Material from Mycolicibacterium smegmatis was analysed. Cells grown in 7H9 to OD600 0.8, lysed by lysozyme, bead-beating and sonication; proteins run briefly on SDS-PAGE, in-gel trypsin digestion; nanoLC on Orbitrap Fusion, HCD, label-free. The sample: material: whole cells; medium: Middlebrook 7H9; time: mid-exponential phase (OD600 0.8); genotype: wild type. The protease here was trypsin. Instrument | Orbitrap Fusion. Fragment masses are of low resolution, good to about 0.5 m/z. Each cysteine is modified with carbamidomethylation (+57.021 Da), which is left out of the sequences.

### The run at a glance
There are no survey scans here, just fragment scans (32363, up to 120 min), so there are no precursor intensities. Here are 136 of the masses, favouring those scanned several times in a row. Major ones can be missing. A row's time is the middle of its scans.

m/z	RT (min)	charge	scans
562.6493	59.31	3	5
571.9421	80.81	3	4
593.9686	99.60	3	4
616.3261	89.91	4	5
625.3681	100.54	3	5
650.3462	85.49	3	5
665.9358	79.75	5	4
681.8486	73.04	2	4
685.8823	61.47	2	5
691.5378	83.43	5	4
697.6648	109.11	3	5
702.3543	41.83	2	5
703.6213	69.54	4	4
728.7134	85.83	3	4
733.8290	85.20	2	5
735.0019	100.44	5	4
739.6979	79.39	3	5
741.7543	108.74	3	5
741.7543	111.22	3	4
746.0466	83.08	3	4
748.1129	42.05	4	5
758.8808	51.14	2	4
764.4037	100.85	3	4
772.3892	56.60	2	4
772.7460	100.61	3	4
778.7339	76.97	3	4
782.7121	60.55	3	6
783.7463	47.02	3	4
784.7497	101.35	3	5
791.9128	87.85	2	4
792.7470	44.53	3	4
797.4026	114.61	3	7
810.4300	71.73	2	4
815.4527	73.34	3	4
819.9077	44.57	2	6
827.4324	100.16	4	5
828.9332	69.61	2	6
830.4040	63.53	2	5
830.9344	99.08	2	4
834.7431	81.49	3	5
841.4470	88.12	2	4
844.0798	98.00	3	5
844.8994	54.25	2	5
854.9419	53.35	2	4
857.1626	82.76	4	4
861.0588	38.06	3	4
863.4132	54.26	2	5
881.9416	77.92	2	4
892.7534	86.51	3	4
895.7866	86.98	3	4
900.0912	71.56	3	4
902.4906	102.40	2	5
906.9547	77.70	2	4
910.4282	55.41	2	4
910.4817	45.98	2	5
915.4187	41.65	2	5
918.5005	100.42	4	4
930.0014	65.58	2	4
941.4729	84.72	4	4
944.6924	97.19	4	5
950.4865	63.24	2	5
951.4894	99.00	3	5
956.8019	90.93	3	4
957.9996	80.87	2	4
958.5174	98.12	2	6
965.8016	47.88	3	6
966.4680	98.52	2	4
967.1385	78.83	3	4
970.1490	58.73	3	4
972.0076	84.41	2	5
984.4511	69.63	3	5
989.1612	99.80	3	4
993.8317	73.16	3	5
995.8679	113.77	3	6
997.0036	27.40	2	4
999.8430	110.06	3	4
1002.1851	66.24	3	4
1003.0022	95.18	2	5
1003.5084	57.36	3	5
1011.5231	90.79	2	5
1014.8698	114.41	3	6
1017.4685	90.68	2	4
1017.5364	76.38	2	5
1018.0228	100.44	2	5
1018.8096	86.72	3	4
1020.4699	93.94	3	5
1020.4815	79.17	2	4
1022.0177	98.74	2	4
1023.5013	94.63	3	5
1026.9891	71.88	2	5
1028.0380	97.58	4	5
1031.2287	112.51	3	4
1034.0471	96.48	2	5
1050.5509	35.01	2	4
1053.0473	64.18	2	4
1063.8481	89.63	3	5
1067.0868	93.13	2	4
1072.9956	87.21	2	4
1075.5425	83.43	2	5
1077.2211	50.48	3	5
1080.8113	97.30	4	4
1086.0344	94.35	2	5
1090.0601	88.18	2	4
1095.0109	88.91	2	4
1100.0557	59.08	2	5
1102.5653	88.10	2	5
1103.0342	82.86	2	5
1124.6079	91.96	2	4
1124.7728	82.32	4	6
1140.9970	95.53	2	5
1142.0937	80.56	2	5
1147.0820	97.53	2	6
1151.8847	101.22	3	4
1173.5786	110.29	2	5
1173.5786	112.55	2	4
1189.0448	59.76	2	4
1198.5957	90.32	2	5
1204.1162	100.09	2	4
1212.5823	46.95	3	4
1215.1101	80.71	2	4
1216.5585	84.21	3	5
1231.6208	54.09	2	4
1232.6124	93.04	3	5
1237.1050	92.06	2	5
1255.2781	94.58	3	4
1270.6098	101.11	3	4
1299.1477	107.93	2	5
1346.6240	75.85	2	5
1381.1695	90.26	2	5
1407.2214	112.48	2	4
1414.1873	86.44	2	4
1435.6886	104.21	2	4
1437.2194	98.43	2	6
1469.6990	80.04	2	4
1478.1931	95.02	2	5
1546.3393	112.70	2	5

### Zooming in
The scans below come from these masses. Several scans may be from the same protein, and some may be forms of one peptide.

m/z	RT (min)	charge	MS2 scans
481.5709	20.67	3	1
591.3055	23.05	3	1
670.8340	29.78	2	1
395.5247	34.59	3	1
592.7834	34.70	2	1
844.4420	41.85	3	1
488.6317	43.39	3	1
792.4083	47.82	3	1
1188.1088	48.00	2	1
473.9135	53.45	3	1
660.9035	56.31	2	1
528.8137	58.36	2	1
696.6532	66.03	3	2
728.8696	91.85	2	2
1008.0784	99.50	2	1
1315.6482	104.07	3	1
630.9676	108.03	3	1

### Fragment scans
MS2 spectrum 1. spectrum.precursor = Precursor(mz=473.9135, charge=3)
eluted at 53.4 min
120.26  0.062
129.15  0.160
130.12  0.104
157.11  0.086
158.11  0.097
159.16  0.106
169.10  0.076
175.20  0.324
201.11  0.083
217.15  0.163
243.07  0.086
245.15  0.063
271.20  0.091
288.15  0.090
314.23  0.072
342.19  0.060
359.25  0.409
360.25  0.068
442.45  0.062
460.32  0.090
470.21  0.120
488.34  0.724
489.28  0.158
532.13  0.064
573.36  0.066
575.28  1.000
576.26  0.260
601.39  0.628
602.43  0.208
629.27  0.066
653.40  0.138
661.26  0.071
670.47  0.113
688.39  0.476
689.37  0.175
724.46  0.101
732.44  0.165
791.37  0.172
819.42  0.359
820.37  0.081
Assignments: 157.11 [y1-H2O]; 158.11 [y1-NH3]; 175.20 [y1]; 271.20 [y2-NH3]; 288.15 [y2 or b5++]; 359.25 [y3 or b3]; 460.32 [b4]; 488.34 [y4]; 489.28 [y4 M+1]; 575.28 [b5]; 576.26 [b5 M+1]; 601.39 [y5]; 602.43 [y5 M+1]; 688.39 [b6]; 689.37 [b6 M+1]; 732.44 [y6]; 819.42 [b7]; 820.37 [b7 M+1]
Possible sequences: {"SRDTDLMIEAIR": 0.99}

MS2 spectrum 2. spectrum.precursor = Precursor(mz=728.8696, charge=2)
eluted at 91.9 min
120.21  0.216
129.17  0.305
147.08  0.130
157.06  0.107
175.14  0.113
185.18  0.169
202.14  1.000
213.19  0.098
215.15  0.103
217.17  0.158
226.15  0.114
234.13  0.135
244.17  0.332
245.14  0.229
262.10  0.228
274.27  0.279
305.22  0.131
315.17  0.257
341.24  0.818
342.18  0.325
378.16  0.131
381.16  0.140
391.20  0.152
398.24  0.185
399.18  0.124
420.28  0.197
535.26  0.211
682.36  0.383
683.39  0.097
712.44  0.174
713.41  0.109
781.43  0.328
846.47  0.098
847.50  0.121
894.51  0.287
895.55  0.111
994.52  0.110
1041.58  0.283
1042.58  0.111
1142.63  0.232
Assignments: 120.21 [F immonium]; 129.17 [y1-H2O]; 147.08 [y1]; 185.18 [b2-NH3]; 202.14 [b2]; 217.17 [y2-NH3]; 234.13 [y2]; 305.22 [y3]; 315.17 [b3]; 391.20 [y7++]; 398.24 [b4-H2O]; 420.28 [y4]; 535.26 [y5]; 682.36 [y6]; 683.39 [y6 M+1]; 781.43 [y7]; 894.51 [y8]; 895.55 [y8 M+1]; 1041.58 [y9]; 1042.58 [y9 M+1]; 1142.63 [y10]
Possible sequences: {"SNLTFLVFDDASK": 0.99}

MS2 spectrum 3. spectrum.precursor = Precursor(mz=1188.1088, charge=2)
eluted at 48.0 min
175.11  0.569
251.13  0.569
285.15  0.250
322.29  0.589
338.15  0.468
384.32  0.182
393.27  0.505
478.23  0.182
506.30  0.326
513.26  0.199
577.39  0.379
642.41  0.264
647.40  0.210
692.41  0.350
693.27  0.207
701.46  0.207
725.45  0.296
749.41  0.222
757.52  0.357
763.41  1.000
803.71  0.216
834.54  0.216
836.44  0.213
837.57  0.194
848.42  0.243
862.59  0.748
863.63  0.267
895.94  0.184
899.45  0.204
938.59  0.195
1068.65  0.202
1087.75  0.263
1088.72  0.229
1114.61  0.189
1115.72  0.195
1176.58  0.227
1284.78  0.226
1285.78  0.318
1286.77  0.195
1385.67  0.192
Assignments: 175.11 [y1]; 251.13 [b2]; 322.29 [b3]; 338.15 [y2]; 393.27 [b4]; 506.30 [b5]; 577.39 [b6]; 647.40 [y5]; 692.41 [b7]; 693.27 [b7 M+1]; 757.52 [y14++]; 763.41 [b8]; 834.54 [a9]; 862.59 [b9]; 863.63 [b9 M+1]
Possible sequences: {"LHAALADAVPPQSGTSIVHGDYR": 0.99}

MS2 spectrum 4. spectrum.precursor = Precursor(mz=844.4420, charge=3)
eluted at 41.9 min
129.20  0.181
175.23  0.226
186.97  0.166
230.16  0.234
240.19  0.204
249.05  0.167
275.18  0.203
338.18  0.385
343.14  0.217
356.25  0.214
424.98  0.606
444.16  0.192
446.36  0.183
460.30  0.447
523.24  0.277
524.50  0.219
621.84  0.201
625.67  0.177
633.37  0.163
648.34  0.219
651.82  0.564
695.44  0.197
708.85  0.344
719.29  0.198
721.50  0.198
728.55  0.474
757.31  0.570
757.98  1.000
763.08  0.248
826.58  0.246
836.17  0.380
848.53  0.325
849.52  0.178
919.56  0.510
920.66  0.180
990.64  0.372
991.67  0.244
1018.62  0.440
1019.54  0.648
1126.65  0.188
Compared with scan 3, the neutral mass is about 156.10 Da heavier. Recurring here: that scan's y1, y2 and y14++. Moved by the same mass: that scan's b7 to 848.53 (b8 here), b8 to 919.56 (b9 here), b9 to 1018.62 (b10 here).
Assignments: 129.20 [a1]; 175.23 [y1]; 275.18 [b5++]; 338.18 [y2]; 424.98 [b8++]; 460.30 [b9++ or b4-H2O]; 524.50 [y9++]; 708.85 [y13++]; 757.31 [y14++]; 848.53 [b8]; 849.52 [b8 M+1]; 919.56 [b9]; 920.66 [b9 M+1]; 990.64 [a10]; 1018.62 [b10]
Possible sequences: {"RLHAALADAVPPQSGTSIVHGDYR": 0.90}

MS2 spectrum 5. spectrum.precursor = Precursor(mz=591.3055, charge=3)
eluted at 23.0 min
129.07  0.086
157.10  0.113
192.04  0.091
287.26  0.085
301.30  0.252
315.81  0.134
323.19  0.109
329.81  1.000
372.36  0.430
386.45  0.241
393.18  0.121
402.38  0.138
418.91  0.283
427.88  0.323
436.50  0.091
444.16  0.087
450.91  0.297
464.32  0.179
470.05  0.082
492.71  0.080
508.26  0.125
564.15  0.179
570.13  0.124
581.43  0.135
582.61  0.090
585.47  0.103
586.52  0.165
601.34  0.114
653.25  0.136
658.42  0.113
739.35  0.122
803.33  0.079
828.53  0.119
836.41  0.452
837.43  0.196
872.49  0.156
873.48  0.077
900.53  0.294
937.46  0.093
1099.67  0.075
Assignments: 129.07 [a1]; 157.10 [y1-H2O]; 301.30 [b5++]; 323.19 [a3 or y5++]; 329.81 [b6++]; 372.36 [y10+++]; 386.45 [b7++]; 393.18 [y3]; 402.38 [y7++]; 427.88 [b8-H2O++]; 450.91 [y8++]; 464.32 [b4]; 508.26 [y4]; 564.15 [b11++]; 585.47 [precursor-H2O+++]; 586.52 [y11++]; 601.34 [b5]; 658.42 [b6]; 803.33 [y7]; 872.49 [b8]; 873.48 [b8 M+1]; 900.53 [y8]; 1099.67 [a11]
Possible sequences: {"RPPLHGLTPSAHDM[Oxidation]AR": 0.99}

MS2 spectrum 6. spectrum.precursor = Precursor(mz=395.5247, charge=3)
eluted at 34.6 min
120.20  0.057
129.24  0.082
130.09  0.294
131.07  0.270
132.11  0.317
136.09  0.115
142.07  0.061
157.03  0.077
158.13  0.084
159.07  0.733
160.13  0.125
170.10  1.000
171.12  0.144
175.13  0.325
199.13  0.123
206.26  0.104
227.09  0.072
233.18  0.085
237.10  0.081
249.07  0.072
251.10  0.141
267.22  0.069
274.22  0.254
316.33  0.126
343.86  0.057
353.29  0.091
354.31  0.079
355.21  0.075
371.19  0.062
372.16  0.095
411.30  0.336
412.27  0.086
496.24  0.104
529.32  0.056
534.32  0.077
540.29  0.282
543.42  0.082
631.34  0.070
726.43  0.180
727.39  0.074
Assignments: 158.13 [y1-NH3]; 159.07 [W immonium]; 175.13 [y1]; 206.26 [y3++]; 274.22 [y2]; 411.30 [y3]; 412.27 [y3 M+1]; 540.29 [y4]; 726.43 [y5]; 727.39 [y5 M+1]
Possible sequences: {"WGSQWEHVR": 0.98}

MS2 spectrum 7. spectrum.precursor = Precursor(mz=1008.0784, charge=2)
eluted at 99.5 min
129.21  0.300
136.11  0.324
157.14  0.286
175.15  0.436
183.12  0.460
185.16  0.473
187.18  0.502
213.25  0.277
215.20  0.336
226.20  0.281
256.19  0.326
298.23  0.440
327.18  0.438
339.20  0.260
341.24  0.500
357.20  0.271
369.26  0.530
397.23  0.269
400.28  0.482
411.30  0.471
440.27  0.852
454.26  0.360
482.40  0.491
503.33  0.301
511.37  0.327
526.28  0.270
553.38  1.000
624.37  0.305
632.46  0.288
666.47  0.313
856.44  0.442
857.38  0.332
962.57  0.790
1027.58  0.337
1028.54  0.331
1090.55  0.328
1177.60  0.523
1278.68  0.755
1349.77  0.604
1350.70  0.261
Assignments: 157.14 [a2 or y1-H2O]; 175.15 [y1]; 185.16 [b2]; 298.23 [b3]; 341.24 [y3-H2O]; 411.30 [b4]; 482.40 [b5]; 503.33 [y5]; 553.38 [b6]; 666.47 [b7]; 962.57 [y10]; 1090.55 [y11]; 1177.60 [y12]; 1278.68 [y13]; 1349.77 [y14]; 1350.70 [y14 M+1]
Possible sequences: {"ALILAALATSQGTSTISGALR": 0.99}

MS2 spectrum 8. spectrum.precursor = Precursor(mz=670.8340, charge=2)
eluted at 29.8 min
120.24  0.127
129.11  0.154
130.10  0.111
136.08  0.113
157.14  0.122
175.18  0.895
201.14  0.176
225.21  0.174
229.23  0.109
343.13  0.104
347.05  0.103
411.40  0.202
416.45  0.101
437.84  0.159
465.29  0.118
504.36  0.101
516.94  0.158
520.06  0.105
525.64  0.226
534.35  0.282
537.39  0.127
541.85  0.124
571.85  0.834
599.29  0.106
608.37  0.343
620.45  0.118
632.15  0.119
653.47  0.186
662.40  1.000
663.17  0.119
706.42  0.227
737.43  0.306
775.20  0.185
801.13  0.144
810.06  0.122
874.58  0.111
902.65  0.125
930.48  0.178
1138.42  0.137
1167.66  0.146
Assignments: 129.11 [a1]; 157.14 [y1-H2O]; 175.18 [y1]; 343.13 [b2]; 411.40 [y3]; 534.35 [b8++]; 930.48 [b7]; 1167.66 [y9-NH3]
Possible sequences: {"RWGSQWEHVR": 0.99}

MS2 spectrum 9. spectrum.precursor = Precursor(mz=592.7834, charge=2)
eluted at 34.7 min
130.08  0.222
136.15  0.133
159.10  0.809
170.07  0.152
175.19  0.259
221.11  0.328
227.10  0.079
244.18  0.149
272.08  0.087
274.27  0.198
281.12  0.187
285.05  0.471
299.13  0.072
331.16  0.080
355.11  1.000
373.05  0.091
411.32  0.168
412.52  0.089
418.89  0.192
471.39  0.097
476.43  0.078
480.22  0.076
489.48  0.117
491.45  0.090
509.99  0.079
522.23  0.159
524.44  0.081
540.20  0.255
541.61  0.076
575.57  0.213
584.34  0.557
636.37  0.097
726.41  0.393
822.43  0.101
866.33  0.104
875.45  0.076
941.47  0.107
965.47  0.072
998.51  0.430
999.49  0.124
Same neutral mass as scan 6, at another charge and at about the same time. Recurring here: that scan's y1, y2, y3, y4 and y5.
Assignments: 175.19 [y1]; 227.10 [b2-NH3]; 244.18 [b2]; 274.27 [y2]; 331.16 [b3]; 411.32 [y3]; 418.89 [y6-H2O++]; 471.39 [y7++]; 522.23 [y4-H2O]; 540.20 [y4]; 726.41 [y5]; 941.47 [y7]; 998.51 [y8]; 999.49 [y8 M+1]
Possible sequences: {"WGSQWEHVR": 0.99}

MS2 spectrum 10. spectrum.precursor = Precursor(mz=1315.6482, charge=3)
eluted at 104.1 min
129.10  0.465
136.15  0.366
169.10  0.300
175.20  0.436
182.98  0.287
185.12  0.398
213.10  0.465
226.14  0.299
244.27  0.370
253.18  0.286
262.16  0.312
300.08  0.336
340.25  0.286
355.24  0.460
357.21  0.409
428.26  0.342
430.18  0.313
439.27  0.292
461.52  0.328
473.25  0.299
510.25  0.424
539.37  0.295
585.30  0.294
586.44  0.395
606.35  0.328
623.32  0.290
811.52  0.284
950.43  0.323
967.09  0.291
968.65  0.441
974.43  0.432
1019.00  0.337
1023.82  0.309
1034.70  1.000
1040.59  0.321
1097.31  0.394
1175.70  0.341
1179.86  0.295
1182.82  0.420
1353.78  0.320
Assignments: 129.10 [y1-H2O]; 136.15 [Y immonium]; 182.98 [b2-H2O]; 473.25 [y5]; 510.25 [b5]; 586.44 [y6]; 623.32 [b6]; 950.43 [b18++ or b27+++]; 974.43 [b28+++]; 1023.82 [y21++]
Possible sequences: {"EADGHLEVTGAHEYGGFEADLHDVGELAPTVAALAALAK": 0.60}

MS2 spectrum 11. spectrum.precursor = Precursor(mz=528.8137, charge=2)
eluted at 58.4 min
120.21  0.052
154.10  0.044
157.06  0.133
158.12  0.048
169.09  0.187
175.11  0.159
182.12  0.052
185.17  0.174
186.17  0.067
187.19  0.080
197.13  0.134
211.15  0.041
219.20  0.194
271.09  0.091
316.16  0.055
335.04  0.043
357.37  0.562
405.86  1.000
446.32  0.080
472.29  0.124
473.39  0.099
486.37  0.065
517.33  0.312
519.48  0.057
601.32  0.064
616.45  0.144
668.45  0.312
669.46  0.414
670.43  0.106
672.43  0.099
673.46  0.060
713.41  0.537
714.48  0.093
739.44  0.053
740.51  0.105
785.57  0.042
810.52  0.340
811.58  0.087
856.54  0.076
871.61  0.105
Assignments: 157.06 [y1-H2O]; 175.11 [y1]; 219.20 [a2]; 316.16 [a3]; 357.37 [y7++]; 405.86 [y8++]; 446.32 [y4]; 517.33 [y5]; 616.45 [y6]; 713.41 [y7]; 714.48 [y7 M+1]; 810.52 [y8]; 811.58 [y8 M+1]
Possible sequences: {"FVPPVAALSR": 0.99}

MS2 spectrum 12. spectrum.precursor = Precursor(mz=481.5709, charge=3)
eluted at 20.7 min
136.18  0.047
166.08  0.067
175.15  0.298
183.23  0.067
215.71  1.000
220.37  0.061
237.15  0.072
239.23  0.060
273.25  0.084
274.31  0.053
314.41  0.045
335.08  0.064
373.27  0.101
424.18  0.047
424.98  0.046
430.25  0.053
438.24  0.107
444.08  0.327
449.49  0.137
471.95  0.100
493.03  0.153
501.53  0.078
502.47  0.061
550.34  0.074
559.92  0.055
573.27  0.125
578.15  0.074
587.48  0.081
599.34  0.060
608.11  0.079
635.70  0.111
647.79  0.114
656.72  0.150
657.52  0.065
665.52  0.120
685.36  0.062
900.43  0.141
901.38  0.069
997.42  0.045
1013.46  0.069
Assignments: 166.08 [y2++]; 175.15 [y1]; 183.23 [a2]; 215.71 [y3++]; 273.25 [y4++]; 373.27 [y9+++]; 430.25 [y3]; 438.24 [y11-H2O+++ or y11-NH3+++]; 444.08 [y11+++]; 449.49 [b8++]; 493.03 [y8-H2O++]; 550.34 [y9-H2O++]; 656.72 [y11-H2O++ or y11-NH3++]; 665.52 [y11++]; 1013.46 [b9]
Possible sequences: {"LPDDARDDDVRR": 0.99}

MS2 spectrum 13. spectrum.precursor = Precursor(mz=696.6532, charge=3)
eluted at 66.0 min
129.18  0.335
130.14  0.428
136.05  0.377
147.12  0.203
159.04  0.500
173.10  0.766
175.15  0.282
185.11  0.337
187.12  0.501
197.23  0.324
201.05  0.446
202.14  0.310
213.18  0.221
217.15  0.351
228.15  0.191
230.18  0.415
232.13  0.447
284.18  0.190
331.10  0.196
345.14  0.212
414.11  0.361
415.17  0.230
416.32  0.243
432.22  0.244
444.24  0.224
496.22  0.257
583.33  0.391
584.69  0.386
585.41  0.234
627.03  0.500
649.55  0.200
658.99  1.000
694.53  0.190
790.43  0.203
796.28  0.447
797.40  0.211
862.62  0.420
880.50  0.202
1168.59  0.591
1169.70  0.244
Assignments: 175.15 [y1]; 230.18 [b2]; 232.13 [y2]; 345.14 [b3]; 414.11 [b4-H2O]; 432.22 [b4]; 583.33 [y5]; 658.99 [y11++]; 694.53 [y12++]; 797.40 [y7]; 862.62 [b16-H2O++]
Possible sequences: {"NDDSVLGAPFQM[Oxidation]VDHVDGR": 0.99}

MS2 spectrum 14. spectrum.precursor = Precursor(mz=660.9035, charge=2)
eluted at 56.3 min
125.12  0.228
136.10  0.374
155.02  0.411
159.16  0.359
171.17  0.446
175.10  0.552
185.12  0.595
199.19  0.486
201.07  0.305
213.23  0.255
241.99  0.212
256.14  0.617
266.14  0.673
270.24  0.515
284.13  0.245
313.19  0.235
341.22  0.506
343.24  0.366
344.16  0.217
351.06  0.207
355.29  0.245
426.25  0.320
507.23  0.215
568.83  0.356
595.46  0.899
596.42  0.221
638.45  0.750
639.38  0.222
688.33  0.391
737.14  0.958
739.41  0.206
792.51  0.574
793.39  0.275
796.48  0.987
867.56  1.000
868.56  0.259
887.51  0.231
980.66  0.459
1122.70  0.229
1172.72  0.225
Assignments: 171.17 [a2]; 175.10 [y1]; 199.19 [b2]; 270.24 [b3]; 313.19 [a4]; 341.22 [b4]; 507.23 [b6-H2O]; 638.45 [y6]; 639.38 [y6 M+1]; 739.41 [y7]; 796.48 [y8]; 867.56 [y9]; 868.56 [y9 M+1]; 980.66 [y10]; 1122.70 [y12]
Possible sequences: {"VVAALAGTPVPVAR": 0.99}

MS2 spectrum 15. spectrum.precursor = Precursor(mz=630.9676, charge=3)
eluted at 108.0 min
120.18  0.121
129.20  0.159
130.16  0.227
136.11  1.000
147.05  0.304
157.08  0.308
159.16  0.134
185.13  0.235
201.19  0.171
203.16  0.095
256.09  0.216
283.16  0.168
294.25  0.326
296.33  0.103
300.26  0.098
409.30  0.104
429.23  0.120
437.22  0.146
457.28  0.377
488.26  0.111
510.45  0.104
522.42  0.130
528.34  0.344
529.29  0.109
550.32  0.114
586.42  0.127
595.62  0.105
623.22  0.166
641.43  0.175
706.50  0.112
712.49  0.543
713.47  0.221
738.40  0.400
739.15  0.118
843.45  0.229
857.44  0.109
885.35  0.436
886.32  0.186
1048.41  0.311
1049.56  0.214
Assignments: 120.18 [F immonium]; 129.20 [y1-H2O]; 130.16 [y1-NH3]; 136.11 [Y immonium]; 147.05 [y1]; 159.16 [W immonium]; 201.19 [a2]; 294.25 [y2]; 300.26 [b3]; 437.22 [b4]; 457.28 [y3]; 528.34 [y4]; 529.29 [y4 M+1]; 623.22 [b5]; 641.43 [y5]; 712.49 [y6]; 713.47 [y6 M+1]; 738.40 [b6]; 843.45 [y7]; 885.35 [b7]; 886.32 [b7 M+1]; 1048.41 [b8]; 1049.56 [b8 M+1]
Possible sequences: {"DLAHWDFYMALAYFK": 0.99}

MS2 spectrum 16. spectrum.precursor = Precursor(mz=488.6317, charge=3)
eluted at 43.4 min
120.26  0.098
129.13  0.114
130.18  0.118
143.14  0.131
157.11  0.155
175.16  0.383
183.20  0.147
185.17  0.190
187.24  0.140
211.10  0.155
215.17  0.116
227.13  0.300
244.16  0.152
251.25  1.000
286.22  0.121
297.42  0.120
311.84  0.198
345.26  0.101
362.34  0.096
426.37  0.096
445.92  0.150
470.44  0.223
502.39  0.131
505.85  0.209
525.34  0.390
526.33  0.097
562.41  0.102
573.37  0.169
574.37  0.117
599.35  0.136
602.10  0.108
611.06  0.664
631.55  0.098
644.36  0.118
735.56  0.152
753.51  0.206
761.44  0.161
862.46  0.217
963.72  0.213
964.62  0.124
Assignments: 157.11 [y1-H2O]; 175.16 [y1]; 227.13 [b2-NH3]; 244.16 [b2]; 251.25 [y4++]; 311.84 [b6++]; 426.37 [y3-H2O]; 470.44 [y8++]; 505.85 [y9++]; 525.34 [b5]; 526.33 [b5 M+1]; 562.41 [y10++]; 599.35 [y5-NH3]; 602.10 [y11-H2O++]; 611.06 [y11++]; 735.56 [b7]; 963.72 [b9]; 964.62 [b9 M+1]
Possible sequences: {"SRPIAPLLDGLRR": 0.99}

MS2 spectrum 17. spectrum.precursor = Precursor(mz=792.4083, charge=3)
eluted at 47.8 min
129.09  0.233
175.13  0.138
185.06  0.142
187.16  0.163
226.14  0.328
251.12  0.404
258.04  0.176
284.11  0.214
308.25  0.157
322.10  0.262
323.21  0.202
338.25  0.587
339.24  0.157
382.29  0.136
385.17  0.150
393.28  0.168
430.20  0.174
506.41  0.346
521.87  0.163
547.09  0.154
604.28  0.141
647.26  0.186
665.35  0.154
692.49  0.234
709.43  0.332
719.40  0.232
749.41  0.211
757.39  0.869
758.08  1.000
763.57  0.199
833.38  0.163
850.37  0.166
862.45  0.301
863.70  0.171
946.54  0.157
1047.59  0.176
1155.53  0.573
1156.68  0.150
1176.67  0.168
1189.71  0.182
Same neutral mass as scan 3, in a different charge state and at about the same time. Shared peaks include scan 3's b5, b7, b8, b9, y1, y2, y5 and y14++.
Assignments: 175.13 [y1]; 251.12 [b2]; 322.10 [b3]; 338.25 [y2]; 382.29 [b8++]; 393.28 [b4]; 430.20 [y7++]; 506.41 [b5]; 647.26 [y5]; 665.35 [b14++]; 692.49 [b7]; 757.39 [y14++]; 763.57 [b8]; 862.45 [b9]; 946.54 [y8]; 1047.59 [y9]
Possible sequences: {"LHAALADAVPPQSGTSIVHGDYR": 0.99}

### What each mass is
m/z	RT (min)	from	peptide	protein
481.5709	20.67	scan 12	LPDDARDDDVRR	fadE36
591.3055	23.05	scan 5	RPPLHGLTPSAHDM[Oxidation]AR	fadE36
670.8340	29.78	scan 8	RWGSQWEHVR	fadE36
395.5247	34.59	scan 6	WGSQWEHVR	fadE36
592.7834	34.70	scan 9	WGSQWEHVR	fadE36
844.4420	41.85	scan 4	RLHAALADAVPPQSGTSIVHGDYR	fadE36
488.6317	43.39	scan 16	SRPIAPLLDGLRR	aroA
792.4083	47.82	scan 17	LHAALADAVPPQSGTSIVHGDYR	fadE36
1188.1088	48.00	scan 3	LHAALADAVPPQSGTSIVHGDYR	fadE36
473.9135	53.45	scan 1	SRDTDLMIEAIR	aroA
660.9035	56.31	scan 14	VVAALAGTPVPVAR	fadE36
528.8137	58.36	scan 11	FVPPVAALSR	aroA
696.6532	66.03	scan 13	NDDSVLGAPFQM[Oxidation]VDHVDGR	fadE36
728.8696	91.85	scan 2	SNLTFLVFDDASK	fadE36
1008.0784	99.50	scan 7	ALILAALATSQGTSTISGALR	aroA
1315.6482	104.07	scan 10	EADGHLEVTGAHEYGGFEADLHDVGELAPTVAALAALAK (uncertain)	aroA, if the peptide is right
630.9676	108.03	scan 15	DLAHWDFYMALAYFK	fadE36

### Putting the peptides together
- Scans 1, 7, 11 and 16: 4 peptides of 3-phosphoshikimate 1-carboxyvinyltransferase (aroA, I7FZ07). These scans cover residues 44-76, 117-126 and 139-151 of its 449 residues. Scan 10 may belong here too.
- Scans 2, 3, 4, 5, 6, 8, 9, 12, 13, 14, 15 and 17: 10 peptides of Acyl-CoA dehydrogenase FadE36 (fadE36, I7FMQ8). These scans cover residues 37-49, 54-69, 73-86, 92-110, 167-211 and 285-299 of its 337 residues.